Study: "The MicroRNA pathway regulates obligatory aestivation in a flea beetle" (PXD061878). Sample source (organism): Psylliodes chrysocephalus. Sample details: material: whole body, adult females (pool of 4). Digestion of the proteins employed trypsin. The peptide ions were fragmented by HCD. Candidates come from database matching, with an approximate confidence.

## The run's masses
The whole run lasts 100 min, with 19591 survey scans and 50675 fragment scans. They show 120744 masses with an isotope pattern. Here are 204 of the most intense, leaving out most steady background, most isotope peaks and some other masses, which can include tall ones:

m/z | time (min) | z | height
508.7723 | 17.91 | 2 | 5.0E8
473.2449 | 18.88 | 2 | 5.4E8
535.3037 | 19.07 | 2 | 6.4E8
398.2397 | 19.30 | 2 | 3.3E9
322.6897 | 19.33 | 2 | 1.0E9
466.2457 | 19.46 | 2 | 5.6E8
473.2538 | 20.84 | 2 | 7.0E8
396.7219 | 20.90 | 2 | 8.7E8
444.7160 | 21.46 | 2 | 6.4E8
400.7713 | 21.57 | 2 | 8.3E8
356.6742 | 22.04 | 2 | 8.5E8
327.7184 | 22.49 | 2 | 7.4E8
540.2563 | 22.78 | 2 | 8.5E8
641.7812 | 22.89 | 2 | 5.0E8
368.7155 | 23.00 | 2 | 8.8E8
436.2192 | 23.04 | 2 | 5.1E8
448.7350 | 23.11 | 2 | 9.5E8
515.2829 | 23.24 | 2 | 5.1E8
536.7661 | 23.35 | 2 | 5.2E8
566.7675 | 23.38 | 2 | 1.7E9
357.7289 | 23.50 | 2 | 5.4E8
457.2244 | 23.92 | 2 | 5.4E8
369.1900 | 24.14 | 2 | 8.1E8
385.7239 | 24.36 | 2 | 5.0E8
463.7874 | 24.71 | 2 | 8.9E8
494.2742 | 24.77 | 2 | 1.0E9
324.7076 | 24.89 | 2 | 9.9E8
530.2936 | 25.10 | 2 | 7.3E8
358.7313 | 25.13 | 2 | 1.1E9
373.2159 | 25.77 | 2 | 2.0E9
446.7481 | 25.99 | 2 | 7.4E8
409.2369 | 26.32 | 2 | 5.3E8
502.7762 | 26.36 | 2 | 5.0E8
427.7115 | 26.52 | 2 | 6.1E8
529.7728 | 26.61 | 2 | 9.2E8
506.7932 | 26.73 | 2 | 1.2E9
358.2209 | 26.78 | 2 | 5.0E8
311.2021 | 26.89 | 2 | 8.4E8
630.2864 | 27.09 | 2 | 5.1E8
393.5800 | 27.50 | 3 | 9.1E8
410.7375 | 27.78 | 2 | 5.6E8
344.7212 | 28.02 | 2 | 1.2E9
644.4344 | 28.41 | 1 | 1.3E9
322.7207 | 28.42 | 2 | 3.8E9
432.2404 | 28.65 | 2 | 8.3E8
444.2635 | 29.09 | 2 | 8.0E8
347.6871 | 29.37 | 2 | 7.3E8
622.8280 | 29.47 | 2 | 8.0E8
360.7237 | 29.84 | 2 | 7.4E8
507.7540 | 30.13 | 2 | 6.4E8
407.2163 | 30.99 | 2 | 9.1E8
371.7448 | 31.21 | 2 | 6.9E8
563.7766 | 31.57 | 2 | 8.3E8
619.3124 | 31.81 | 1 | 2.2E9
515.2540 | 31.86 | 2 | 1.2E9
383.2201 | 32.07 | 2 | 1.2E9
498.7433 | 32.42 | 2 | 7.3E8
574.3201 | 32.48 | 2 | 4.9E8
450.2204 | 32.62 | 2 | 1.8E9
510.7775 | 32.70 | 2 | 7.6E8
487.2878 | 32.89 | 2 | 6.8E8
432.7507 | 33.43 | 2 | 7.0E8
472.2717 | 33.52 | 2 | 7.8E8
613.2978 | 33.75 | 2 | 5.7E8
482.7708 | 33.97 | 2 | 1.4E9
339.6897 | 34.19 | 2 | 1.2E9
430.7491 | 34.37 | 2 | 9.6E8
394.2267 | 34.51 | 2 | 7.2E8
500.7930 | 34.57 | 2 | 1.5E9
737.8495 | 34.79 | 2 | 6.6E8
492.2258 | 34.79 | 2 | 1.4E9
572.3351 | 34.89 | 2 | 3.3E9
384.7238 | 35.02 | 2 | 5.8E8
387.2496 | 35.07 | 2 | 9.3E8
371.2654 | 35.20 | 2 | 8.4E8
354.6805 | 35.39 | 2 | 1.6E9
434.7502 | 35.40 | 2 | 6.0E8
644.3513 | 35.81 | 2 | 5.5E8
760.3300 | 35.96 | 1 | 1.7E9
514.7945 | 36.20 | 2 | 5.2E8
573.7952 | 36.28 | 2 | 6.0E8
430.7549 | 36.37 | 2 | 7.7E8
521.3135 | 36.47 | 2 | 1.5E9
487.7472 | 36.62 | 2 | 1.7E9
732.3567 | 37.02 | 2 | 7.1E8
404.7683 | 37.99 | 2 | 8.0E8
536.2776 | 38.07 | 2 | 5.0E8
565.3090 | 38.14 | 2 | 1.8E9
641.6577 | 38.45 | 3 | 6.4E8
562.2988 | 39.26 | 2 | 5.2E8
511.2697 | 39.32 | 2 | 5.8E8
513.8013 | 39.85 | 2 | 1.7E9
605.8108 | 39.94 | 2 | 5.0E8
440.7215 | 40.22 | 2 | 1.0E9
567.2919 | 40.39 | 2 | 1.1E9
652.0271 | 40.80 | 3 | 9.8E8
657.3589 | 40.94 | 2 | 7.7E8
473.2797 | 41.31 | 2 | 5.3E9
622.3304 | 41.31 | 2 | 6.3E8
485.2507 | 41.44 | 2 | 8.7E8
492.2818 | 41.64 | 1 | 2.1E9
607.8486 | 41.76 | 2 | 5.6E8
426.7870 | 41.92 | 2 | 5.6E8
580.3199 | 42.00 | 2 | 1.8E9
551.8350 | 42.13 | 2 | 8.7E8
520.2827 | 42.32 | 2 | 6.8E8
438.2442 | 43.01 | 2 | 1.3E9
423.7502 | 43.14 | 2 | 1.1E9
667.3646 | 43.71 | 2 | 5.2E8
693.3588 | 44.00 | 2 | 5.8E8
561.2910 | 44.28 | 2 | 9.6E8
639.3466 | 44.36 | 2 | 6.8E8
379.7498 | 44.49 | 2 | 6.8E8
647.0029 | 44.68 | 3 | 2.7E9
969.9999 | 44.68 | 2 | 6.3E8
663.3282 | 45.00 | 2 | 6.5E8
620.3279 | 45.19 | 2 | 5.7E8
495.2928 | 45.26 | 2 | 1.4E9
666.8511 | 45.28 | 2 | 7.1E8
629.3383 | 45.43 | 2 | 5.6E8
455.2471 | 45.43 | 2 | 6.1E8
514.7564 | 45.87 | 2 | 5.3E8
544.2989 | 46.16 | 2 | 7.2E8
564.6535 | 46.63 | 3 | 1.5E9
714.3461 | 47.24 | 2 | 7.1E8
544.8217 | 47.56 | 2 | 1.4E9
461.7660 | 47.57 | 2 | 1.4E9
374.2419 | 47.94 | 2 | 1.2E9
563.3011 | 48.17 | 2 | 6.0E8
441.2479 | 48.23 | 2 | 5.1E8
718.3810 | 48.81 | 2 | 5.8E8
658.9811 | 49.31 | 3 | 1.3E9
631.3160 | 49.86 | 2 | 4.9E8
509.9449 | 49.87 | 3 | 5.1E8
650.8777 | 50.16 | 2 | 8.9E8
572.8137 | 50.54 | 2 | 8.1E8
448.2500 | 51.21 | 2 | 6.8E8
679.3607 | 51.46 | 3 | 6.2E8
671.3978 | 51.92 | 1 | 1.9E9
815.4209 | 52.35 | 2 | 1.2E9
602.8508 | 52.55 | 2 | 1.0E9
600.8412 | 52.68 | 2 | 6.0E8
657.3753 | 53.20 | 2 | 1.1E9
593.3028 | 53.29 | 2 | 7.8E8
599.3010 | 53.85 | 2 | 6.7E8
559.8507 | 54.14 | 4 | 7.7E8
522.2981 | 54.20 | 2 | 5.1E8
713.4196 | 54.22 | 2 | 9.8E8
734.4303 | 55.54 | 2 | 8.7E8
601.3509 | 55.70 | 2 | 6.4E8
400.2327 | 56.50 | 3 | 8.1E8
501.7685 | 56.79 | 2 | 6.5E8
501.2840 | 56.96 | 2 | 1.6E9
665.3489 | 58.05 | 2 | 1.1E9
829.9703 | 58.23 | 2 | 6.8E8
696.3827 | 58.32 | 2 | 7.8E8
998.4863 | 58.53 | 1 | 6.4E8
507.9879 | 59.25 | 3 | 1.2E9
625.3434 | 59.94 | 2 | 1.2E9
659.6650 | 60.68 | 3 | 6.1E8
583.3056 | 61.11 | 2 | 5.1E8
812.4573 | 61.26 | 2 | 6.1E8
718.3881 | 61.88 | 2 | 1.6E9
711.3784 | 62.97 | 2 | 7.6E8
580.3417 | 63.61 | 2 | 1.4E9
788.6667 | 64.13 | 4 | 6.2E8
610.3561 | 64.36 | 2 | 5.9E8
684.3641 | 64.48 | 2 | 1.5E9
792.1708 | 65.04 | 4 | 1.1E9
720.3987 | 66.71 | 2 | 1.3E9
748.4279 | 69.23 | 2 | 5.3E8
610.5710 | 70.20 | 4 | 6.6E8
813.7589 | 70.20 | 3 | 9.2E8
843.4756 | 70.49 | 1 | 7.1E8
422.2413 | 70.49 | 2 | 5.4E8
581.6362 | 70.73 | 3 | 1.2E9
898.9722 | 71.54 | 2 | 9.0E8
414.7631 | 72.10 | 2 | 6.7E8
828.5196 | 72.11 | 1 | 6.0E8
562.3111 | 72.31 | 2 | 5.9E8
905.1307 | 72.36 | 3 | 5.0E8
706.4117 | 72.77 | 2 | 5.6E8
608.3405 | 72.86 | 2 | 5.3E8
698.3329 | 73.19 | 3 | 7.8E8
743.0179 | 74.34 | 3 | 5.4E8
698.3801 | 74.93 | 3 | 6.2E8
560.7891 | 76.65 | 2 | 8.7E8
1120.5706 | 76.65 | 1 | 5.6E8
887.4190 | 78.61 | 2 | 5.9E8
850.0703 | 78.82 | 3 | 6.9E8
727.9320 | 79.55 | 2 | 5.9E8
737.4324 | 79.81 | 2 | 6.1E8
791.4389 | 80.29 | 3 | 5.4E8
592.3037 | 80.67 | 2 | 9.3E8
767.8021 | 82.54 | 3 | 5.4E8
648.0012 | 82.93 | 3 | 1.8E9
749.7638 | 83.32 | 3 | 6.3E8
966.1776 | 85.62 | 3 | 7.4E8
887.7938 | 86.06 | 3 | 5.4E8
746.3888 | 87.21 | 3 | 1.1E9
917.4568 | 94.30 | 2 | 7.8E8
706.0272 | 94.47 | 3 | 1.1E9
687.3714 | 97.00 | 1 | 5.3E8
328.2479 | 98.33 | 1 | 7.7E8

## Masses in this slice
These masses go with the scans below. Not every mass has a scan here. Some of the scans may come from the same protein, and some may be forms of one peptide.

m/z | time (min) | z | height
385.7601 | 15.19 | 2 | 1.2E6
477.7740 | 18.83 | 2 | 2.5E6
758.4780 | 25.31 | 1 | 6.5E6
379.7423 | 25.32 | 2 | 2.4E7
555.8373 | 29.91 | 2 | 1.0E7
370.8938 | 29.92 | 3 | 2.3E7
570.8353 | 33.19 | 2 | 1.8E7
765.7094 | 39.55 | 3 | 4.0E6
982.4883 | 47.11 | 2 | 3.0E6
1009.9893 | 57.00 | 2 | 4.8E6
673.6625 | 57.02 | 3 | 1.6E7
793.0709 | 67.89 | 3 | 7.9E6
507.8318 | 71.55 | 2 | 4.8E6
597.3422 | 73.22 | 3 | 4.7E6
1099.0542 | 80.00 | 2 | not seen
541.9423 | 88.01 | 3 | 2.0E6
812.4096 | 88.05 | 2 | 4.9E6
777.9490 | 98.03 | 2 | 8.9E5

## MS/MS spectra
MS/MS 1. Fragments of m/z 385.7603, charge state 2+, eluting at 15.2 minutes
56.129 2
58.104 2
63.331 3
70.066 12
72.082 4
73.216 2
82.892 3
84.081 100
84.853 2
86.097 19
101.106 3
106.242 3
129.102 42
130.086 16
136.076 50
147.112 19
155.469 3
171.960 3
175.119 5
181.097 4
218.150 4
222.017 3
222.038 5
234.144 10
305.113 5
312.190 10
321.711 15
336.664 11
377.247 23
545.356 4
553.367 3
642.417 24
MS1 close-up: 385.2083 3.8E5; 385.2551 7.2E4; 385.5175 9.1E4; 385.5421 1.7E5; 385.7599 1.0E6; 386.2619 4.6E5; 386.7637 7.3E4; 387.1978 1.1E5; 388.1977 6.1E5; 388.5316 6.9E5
Peptide: KPTLIAK
P(correct): 0.80
Lower-ranked matches: KPTIIAK - 0.10
The I/L forms fit the peaks equally well.
Ions assigned under the best match:
imm K-NH3	84.081
y1-H2O	129.102
y6	642.417
prec-NH3++	377.247
y1	147.112
imm L/I	86.097
y1-NH3	130.086
y6++	321.711
imm P	70.066
internal-PTL	312.190
y5	545.356
y2	218.150
a1	101.106
b5	553.367

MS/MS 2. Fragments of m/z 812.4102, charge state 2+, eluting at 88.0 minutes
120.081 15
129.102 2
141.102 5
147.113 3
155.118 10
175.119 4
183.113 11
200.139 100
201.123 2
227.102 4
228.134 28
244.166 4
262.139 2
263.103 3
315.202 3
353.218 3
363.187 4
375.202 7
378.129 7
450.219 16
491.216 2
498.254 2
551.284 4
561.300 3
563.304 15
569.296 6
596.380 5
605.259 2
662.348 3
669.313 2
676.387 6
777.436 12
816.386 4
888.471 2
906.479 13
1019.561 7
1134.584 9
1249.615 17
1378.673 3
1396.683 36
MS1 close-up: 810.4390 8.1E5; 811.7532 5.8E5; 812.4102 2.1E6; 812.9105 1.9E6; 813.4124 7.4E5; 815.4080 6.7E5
Peptide: NIFDDLETILSTDK
P(correct): 0.99
Lower-ranked matches: nothing close
Ions assigned:
a2	200.139
y12	1396.683
b2	228.134
y11	1249.615
y4	450.219
imm F	120.081
y5	563.304
y8	906.479
y7	777.436
internal-LS-H2O	183.113
y10	1134.584
y9	1019.561
b3	375.202
internal-FDD	378.129
y6	676.387
y3	363.187
y12-H2O	1378.673
y1	147.113
internal-FD	263.103
y2	262.139
internal-LS	201.123
internal-IFDD	491.216
y1-H2O	129.102
y8-H2O	888.471
b5	605.259

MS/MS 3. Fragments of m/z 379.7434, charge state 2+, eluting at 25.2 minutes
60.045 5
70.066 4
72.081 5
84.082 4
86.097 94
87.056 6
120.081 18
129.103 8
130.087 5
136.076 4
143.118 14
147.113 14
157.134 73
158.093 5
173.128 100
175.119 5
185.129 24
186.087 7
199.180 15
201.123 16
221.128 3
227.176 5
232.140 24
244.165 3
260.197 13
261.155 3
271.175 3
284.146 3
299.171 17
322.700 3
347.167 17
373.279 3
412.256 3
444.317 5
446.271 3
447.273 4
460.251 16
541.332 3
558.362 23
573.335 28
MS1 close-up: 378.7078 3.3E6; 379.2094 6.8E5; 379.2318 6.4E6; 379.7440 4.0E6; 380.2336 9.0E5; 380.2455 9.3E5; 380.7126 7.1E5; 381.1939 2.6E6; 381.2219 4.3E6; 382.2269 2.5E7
Peptide: SLNAIIK
P(correct): 0.99
Lower-ranked matches: nothing close
Ions assigned:
a2	173.128
imm L/I	86.097
internal-AI-CO	157.134
internal-AI	185.129
y5	558.362
internal-LNA	299.171
b2	201.123
internal-II-CO	199.180
y1	147.113
y2	260.197
y1-H2O	129.103
internal-NA	186.087
imm N	87.056
a1	60.045
y1-NH3	130.087
internal-II	227.176
internal-NA-CO	158.093
y4	444.317
imm K-NH3	84.082
y3	373.279
y5-NH3	541.332
internal-LNAI	412.256

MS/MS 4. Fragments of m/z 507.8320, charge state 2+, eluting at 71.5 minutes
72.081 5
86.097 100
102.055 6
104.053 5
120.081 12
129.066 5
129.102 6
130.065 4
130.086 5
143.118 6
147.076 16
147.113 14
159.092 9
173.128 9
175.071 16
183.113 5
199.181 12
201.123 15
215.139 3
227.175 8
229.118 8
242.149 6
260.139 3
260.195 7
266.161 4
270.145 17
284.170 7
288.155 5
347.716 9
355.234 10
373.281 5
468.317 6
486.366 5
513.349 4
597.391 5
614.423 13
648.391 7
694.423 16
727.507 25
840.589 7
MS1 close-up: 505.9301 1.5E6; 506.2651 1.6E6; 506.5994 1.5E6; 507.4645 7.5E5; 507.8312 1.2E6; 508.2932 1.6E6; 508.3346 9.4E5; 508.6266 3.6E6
Peptide: SSLLQLLLK
P(correct): 0.99
Lower-ranked matches: nothing close
Ions assigned:
imm L/I	86.097
y6	727.507
b3-H2O	270.145
a2	147.076
b2	175.071
internal-SL	201.123
y1	147.113
y5	614.423
internal-LL-CO	199.181
internal-LLQ	355.234
internal-SL-CO	173.128
internal-LL	227.175
y2	260.195
y7	840.589
internal-LLQL	468.317
y1-H2O	129.102
internal-LQ	242.149
y1-NH3	130.086
y5-NH3	597.391
internal-SL-H2O	183.113
b3	288.155
y4	486.366
y3	373.281

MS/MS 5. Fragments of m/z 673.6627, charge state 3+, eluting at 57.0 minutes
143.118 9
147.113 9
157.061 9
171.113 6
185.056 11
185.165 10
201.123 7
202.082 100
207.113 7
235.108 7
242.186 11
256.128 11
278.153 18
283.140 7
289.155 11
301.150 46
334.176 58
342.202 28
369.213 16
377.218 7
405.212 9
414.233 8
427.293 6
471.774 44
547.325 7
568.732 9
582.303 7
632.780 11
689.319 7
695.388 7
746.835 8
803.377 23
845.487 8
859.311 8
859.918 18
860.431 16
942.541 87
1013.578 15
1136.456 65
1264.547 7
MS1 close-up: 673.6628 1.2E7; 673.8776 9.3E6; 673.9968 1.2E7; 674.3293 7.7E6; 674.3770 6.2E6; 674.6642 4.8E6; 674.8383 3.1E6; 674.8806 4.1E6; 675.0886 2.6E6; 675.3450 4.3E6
Peptide: SNVILDIKPWDDETDMK
P(correct): 0.99
Lower-ranked matches: nothing close
Ions assigned:
b2	202.082
y9	1136.456
b3	301.150
internal-ILD	342.202
y13++	803.377
y14++	859.918
y2	278.153
y10++	632.780
internal-IK	242.186
b2-NH3	185.056
y9++	568.732
y1	147.113
b4	414.233
y12++	746.835
y11++	689.319
b3-H2O	283.140
y10	1264.547
Further peaks fit a co-eluting peptide: GLYAPGQLWLTK, charge 2, m/z 673.88; its peaks: b2 171.113, b3 334.176, b4 405.212, y4 547.325, y7 845.487, y8 942.541, y9 1013.578

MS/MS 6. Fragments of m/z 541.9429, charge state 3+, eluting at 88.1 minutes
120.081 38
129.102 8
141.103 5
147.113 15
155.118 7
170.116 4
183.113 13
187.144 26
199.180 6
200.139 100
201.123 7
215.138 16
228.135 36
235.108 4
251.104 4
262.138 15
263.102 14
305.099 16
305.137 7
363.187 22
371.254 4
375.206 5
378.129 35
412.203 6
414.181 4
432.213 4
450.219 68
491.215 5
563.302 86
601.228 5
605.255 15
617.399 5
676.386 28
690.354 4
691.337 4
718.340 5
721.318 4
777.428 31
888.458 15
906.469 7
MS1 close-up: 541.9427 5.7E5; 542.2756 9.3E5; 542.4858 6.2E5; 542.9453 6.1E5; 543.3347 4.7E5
The same neutral mass as scan 2, in a different charge state and at about the same time. Recurring here: that scan's y1, y2, y3, y4, y5, y6, y7 and y8.
Peptide: NIFDDLETILSTDK
P(correct): 0.99
Lower-ranked matches: nothing close
Ions assigned:
a2	200.139
y5	563.302
y4	450.219
imm F	120.081
b2	228.135
internal-FDD	378.129
y7	777.428
y6	676.386
internal-TI-CO	187.144
y3	363.187
internal-TI	215.138
y2	262.138
y1	147.113
y8-H2O	888.458
b5	605.255
internal-FD	263.102
internal-LS-H2O	183.113
y1-H2O	129.102
internal-LS	201.123
y8	906.469
b6	718.340
b3	375.206
internal-IFDD	491.215
y4-H2O	432.213
internal-FD-CO	235.108

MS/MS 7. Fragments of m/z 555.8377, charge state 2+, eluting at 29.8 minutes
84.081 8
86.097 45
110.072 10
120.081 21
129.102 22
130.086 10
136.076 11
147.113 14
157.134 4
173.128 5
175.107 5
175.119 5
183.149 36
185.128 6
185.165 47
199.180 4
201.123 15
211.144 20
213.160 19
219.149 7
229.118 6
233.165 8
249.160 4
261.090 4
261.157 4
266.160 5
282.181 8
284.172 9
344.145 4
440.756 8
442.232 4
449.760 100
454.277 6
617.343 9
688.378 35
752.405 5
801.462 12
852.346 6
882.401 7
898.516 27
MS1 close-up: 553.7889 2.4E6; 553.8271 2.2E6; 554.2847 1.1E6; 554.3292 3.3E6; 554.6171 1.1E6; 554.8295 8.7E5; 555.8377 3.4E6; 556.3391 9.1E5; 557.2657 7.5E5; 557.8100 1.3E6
Peptide: LVPLAYGIHK
P(correct): 0.99
Lower-ranked matches: nothing close
Ions assigned:
y8++	449.760
a2	185.165
imm L/I	86.097
internal-PL-CO	183.149
y6	688.378
y8	898.516
y1-H2O	129.102
internal-PL	211.144
b2	213.160
y1	147.113
y7	801.462
imm Y	136.076
y1-NH3	130.086
imm H	110.072
y2	284.172
y5	617.343
imm K-NH3	84.081
internal-PLA	282.181
y4	454.277
internal-LA	185.128
y2-H2O	266.160
internal-LA-CO	157.134

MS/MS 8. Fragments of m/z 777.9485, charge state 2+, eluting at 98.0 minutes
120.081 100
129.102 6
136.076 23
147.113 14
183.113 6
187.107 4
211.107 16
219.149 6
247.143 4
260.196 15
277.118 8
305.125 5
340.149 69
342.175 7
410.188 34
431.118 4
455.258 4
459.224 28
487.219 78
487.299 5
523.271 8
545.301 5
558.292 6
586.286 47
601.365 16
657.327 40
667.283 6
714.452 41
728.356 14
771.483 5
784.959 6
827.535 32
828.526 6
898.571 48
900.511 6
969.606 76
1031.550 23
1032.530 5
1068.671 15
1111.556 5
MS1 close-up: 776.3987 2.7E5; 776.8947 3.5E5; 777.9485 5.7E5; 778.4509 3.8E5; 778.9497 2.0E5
Peptide: [Gln->pyro-Glu]-QVEFVAAILNNLLK
P(correct): 0.99
Lower-ranked matches: nothing close
Ions assigned:
imm F	120.081
b4	487.219
y9	969.606
b3	340.149
y8	898.571
b5	586.286
y6	714.452
b6	657.327
y7	827.535
a4	459.224
y5	601.365
b2	211.107
y2	260.196
y10	1068.671
y1	147.113
b7	728.356
internal-EF	277.118
internal-LNN	342.175
y1-H2O	129.102
a5	558.292
internal-FV-CO	219.149
a2	183.113
internal-FV	247.143
internal-ILNN	455.258

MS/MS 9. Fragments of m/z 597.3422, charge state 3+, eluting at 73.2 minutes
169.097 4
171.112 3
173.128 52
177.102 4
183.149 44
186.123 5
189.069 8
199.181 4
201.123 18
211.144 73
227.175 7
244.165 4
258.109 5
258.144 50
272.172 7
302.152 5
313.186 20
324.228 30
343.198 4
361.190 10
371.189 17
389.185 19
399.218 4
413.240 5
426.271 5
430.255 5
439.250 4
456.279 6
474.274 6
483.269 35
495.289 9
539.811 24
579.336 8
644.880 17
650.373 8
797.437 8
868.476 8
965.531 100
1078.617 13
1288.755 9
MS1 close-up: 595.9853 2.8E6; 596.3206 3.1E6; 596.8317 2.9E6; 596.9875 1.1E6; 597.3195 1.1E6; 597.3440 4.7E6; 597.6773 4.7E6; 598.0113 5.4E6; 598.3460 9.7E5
Peptide: SLGMIPILPAFAGHLPR
P(correct): 0.99
Lower-ranked matches: nothing close
Ions assigned:
y9	965.531
internal-IP	211.144
a2	173.128
b3	258.144
internal-IP-CO	183.149
y9++	483.269
internal-IPI	324.228
y10++	539.811
b4	389.185
b2	201.123
y12++	644.880
y10	1078.617
a4	361.190
y12	1288.755
y7	797.437
y6	650.373
internal-GM	189.069
y5	579.336
y8	868.476
internal-IL	227.175
y2	272.172
internal-LGM	302.152
internal-PA	169.097
internal-IL-CO	199.181
internal-LG	171.112

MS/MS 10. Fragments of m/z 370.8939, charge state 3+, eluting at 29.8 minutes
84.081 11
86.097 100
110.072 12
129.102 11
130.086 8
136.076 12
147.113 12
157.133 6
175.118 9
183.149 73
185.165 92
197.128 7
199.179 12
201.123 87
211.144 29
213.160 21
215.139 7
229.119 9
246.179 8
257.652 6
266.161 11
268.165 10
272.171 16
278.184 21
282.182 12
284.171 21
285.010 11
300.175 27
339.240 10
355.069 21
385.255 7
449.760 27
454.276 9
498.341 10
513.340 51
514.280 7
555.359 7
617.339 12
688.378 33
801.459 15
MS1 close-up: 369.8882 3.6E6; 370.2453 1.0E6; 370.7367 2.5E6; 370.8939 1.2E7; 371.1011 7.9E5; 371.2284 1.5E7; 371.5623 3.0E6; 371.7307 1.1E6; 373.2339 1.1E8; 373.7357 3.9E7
Same neutral mass as scan 7, at another charge and at about the same time. The peaks in common include that scan's b2, y1, y2, y4, y5, y6, y7 and y8++.
Peptide: LVPLAYGIHK
P(correct): 0.99
Lower-ranked matches: nothing close
Ions assigned:
imm L/I	86.097
a2	185.165
internal-PL-CO	183.149
y6	688.378
internal-PL	211.144
y8+++	300.175
y8++	449.760
y2	284.171
b2	213.160
y7	801.459
y1	147.113
imm H	110.072
imm Y	136.076
y5	617.339
internal-PLA	282.182
y2-H2O	266.161
imm K-NH3	84.081
y1-H2O	129.102
y4	454.276
y1-NH3	130.086
internal-VP	197.128

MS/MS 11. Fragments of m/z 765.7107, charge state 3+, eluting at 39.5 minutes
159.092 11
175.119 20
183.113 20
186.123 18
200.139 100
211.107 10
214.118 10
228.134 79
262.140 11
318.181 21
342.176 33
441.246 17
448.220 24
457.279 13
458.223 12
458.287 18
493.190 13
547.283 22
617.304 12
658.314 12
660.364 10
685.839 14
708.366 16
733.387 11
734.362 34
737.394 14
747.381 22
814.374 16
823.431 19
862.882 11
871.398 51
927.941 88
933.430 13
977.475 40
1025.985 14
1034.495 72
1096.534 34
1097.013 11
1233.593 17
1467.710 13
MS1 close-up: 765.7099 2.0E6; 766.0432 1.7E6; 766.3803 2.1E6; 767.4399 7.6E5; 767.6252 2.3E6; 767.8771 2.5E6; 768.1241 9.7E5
Peptide: NLNVLNC[Carbamidomethyl]PHHC[Carbamidomethyl]IYIGISDR
P(correct): 0.99
Lower-ranked matches: nothing close
Ions assigned:
a2	200.139
y15++	927.941
b2	228.134
y17++	1034.495
y14++	871.398
y16++	977.475
y9	1096.534
y12++	734.362
b3	342.176
y5	547.283
y1	175.119
y7	823.431
internal-NV-CO	186.123
y10	1233.593
b4	441.246
y13++	814.374
y17-NH3++	1025.985
y11++	685.839
y12	1467.710
y10++	617.304
y14-NH3++	862.882
internal-NV	214.118
b2-NH3	211.107
y6	660.364

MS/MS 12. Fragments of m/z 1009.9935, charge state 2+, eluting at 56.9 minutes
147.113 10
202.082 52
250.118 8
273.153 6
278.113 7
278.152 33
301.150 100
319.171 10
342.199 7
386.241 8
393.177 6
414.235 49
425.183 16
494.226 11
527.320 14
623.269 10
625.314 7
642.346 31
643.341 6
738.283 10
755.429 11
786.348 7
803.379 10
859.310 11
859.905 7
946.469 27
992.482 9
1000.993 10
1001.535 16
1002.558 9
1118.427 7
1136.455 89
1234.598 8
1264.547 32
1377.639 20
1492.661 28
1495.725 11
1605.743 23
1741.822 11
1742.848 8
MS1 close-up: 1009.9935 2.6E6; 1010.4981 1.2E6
The same neutral mass as scan 5, in a different charge state and at about the same time. The peaks in common include scan 5's b2, b3, b4, y1, y2, y9, y10 and y13++.
Peptide: SNVILDIKPWDDETDMK
P(correct): 0.99
Lower-ranked matches: nothing close
Ions assigned:
b3	301.150
y9	1136.455
b2	202.082
b4	414.235
y2	278.152
y10	1264.547
b6	642.346
y12	1492.661
y13	1605.743
y11	1377.639
b5	527.320
b15	1741.822
y4	494.226
b7	755.429
prec-H2O++	1000.993
y1	147.113
y13++	803.379
y5	623.269
a4	386.241
b6-NH3	625.314
y3	393.177
a3	273.153

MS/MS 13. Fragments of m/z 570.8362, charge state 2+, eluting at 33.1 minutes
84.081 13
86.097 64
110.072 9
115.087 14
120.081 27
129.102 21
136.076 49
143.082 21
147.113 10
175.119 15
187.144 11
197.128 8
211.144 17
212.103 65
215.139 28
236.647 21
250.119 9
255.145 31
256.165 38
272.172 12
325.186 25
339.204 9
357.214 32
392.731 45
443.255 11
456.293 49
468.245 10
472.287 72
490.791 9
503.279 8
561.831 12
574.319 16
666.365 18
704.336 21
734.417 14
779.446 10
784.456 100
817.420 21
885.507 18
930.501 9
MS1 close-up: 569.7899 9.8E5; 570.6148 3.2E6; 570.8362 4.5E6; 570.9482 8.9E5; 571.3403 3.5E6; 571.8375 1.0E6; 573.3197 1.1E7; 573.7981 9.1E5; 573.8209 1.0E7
Peptide: AALTPLAGEVAK
P(correct): 0.99
Lower-ranked matches: nothing close
Ions assigned:
y8	784.456
imm L/I	86.097
y8++	392.731
b3	256.165
b4	357.214
internal-LT	215.139
y1-H2O	129.102
b2	143.082
y9	885.507
internal-PL	211.144
y6	574.319
a2	115.087
imm K-NH3	84.081
prec-H2O++	561.831
y9++	443.255
internal-LT-CO	187.144
y1	147.113
internal-PLAGE	468.245
y10-H2O++	490.791
b4-H2O	339.204
internal-LT-H2O	197.128
y5	503.279

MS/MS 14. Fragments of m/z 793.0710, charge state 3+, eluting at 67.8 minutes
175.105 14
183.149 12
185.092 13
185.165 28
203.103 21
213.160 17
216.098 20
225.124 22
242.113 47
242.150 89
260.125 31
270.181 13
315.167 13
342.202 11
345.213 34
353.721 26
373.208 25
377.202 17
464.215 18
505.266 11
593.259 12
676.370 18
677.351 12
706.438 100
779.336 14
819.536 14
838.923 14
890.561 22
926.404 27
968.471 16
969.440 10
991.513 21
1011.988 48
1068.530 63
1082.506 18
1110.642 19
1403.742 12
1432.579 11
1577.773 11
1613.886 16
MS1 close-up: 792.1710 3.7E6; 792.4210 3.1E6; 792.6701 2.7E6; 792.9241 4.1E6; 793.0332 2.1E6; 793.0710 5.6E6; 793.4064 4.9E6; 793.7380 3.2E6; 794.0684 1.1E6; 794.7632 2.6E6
Peptide: LQISC[Carbamidomethyl]VVEDDKVSIDWLTEK
P(correct): 0.90
Lower-ranked matches: nothing close
Ions assigned:
b2	242.150
y18++	1068.530
y17++	1011.988
b2-NH3	225.124
y8	991.513
y5	676.370
y3	377.202
y16++	968.471
y14++	838.923
y13	1577.773

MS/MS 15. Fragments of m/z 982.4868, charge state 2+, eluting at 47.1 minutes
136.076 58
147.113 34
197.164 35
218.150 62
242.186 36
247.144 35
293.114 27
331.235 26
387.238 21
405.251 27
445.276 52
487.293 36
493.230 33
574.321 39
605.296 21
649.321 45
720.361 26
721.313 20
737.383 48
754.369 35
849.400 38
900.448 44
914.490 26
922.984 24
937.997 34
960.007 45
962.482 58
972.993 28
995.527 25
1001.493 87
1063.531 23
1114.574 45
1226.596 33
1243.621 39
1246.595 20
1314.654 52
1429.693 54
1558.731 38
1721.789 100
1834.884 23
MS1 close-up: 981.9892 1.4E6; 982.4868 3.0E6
Peptide: KIYEDAEITYYENLAK at M+1
P(correct): 0.99
Lower-ranked matches: nothing close
Ions assigned:
y14	1721.789
y8	1001.493
y2	218.150
b8	962.482
imm Y	136.076
y12	1429.693
y4	445.276
y11	1314.654
y6	737.383
y9	1114.574
b5	649.321
y7	900.448
y5	574.321
y10	1243.621
y13	1558.731
b7	849.400
b2	242.186
y1	147.113
b10	1226.596
prec-H2O++	972.993
b3	405.251
internal-YE	293.114
b6	720.361
y3	331.235
b9	1063.531
y15	1834.884
b3-H2O	387.238

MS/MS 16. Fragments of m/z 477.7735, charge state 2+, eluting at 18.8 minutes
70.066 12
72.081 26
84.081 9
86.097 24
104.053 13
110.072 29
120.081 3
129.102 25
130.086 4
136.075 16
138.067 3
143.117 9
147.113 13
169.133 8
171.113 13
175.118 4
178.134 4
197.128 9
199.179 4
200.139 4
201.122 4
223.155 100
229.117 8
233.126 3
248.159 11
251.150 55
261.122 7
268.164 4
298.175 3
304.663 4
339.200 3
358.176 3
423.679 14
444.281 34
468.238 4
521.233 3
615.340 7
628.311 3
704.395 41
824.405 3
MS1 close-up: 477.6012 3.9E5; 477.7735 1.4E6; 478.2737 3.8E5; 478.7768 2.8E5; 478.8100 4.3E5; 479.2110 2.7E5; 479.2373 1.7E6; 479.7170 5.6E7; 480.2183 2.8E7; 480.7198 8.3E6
Peptide: HIPYPVTK
P(correct): 0.99
Lower-ranked matches: nothing close
Ions assigned:
a2	223.155
b2	251.150
y6	704.395
y4	444.281
imm H	110.072
imm V	72.081
y1-H2O	129.102
imm L/I	86.097
imm Y	136.075
y1	147.113
imm P	70.066
y2	248.159
imm K-NH3	84.081
internal-PV	197.128
internal-PV-CO	169.133
internal-PY	261.122
internal-VT	201.122
y1-NH3	130.086
b5++	304.663
internal-PVT	298.175
internal-PYP	358.176
internal-PY-CO	233.126

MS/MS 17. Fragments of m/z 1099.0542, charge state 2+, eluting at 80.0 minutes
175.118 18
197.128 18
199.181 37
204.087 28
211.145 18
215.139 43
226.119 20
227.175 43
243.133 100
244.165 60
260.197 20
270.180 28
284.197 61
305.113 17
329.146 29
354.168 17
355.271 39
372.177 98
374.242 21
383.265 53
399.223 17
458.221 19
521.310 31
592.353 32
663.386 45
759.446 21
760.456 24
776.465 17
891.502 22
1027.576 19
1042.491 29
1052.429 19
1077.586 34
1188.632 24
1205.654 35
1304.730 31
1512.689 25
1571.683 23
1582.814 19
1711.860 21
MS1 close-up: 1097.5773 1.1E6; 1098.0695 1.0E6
Peptide: LEEIEDYVQSVDIAAFNKI at M+1
P(correct): 0.99
Lower-ranked matches: nothing close
Ions assigned:
b2	243.133
b3	372.177
y6	663.386
a2	215.139
y11	1205.654
y10	1077.586
y5	592.353
y12	1304.730
y4	521.310
y11-NH3	1188.632
y7-NH3 isotope	760.456
y8	891.502
y3	374.242
y7-NH3	759.446
y15	1711.860
y2	260.197
y14	1582.814
y7	776.465
internal-VDIA	399.223
b3-H2O	354.168

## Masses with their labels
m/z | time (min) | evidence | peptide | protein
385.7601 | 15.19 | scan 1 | KPTLIAK (I or L uncertain) | Elongation factor 1-delta (A0A9P0CMZ4)
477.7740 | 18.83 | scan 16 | HIPYPVTK | Uncharacterized protein (A0A9P0D1D2)
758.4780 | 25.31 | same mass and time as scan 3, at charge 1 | SLNAIIK | Elongation factor 1-delta (A0A9P0CMZ4)
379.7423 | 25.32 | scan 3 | SLNAIIK | Elongation factor 1-delta (A0A9P0CMZ4)
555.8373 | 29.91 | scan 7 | LVPLAYGIHK | Elongation factor 1-delta (A0A9P0CMZ4)
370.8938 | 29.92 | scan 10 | LVPLAYGIHK | Elongation factor 1-delta (A0A9P0CMZ4)
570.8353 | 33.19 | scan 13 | AALTPLAGEVAK | Elongation factor 1-delta (A0A9P0CMZ4)
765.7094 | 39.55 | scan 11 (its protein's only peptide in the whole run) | NLNVLNC[Carbamidomethyl]PHHC[Carbamidomethyl]IYIGISDR | endo-polygalacturonase (A0A9P0GCW3) (rests on one peptide)
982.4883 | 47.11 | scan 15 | KIYEDAEITYYENLAK at M+1 | Elongation factor 1-delta (A0A9P0CMZ4)
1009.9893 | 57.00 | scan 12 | SNVILDIKPWDDETDMK | Elongation factor 1-delta (A0A9P0CMZ4)
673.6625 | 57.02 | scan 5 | SNVILDIKPWDDETDMK | Elongation factor 1-delta (A0A9P0CMZ4)
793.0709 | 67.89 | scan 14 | LQISC[Carbamidomethyl]VVEDDKVSIDWLTEK | Elongation factor 1-delta (A0A9P0CMZ4)
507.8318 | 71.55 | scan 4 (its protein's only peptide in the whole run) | SSLLQLLLK | Uncharacterized protein (A0A9P0G1Y5) (rests on one peptide)
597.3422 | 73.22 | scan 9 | SLGMIPILPAFAGHLPR | Alpha-N-acetylglucosaminidase (A0A9P0GD96)
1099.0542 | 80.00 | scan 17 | LEEIEDYVQSVDIAAFNKI at M+1 | Elongation factor 1-delta (A0A9P0CMZ4)
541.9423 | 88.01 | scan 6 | NIFDDLETILSTDK | Alpha-N-acetylglucosaminidase (A0A9P0GD96)
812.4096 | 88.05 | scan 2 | NIFDDLETILSTDK | Alpha-N-acetylglucosaminidase (A0A9P0GD96)
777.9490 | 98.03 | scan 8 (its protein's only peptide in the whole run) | [Gln->pyro-Glu]-QVEFVAAILNNLLK | Rho GTPase-activating protein 190 (A0A9P0CZB2) (rests on one peptide)

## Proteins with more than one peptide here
- Scans 1, 3, 5, 7, 10, 12, 13, 14, 15 and 17: 8 peptides of Elongation factor 1-delta (PSYICH_LOCUS4409, A0A9P0CMZ4). These scans cover residues 14-41, 78-84, 161-184 and 205-253 of its 253 residues.
- Scans 2, 6 and 9: 2 peptides of Alpha-N-acetylglucosaminidase (PSYICH_LOCUS6745, A0A9P0GD96). These scans cover residues 241-257 and 604-617 of its 769 residues.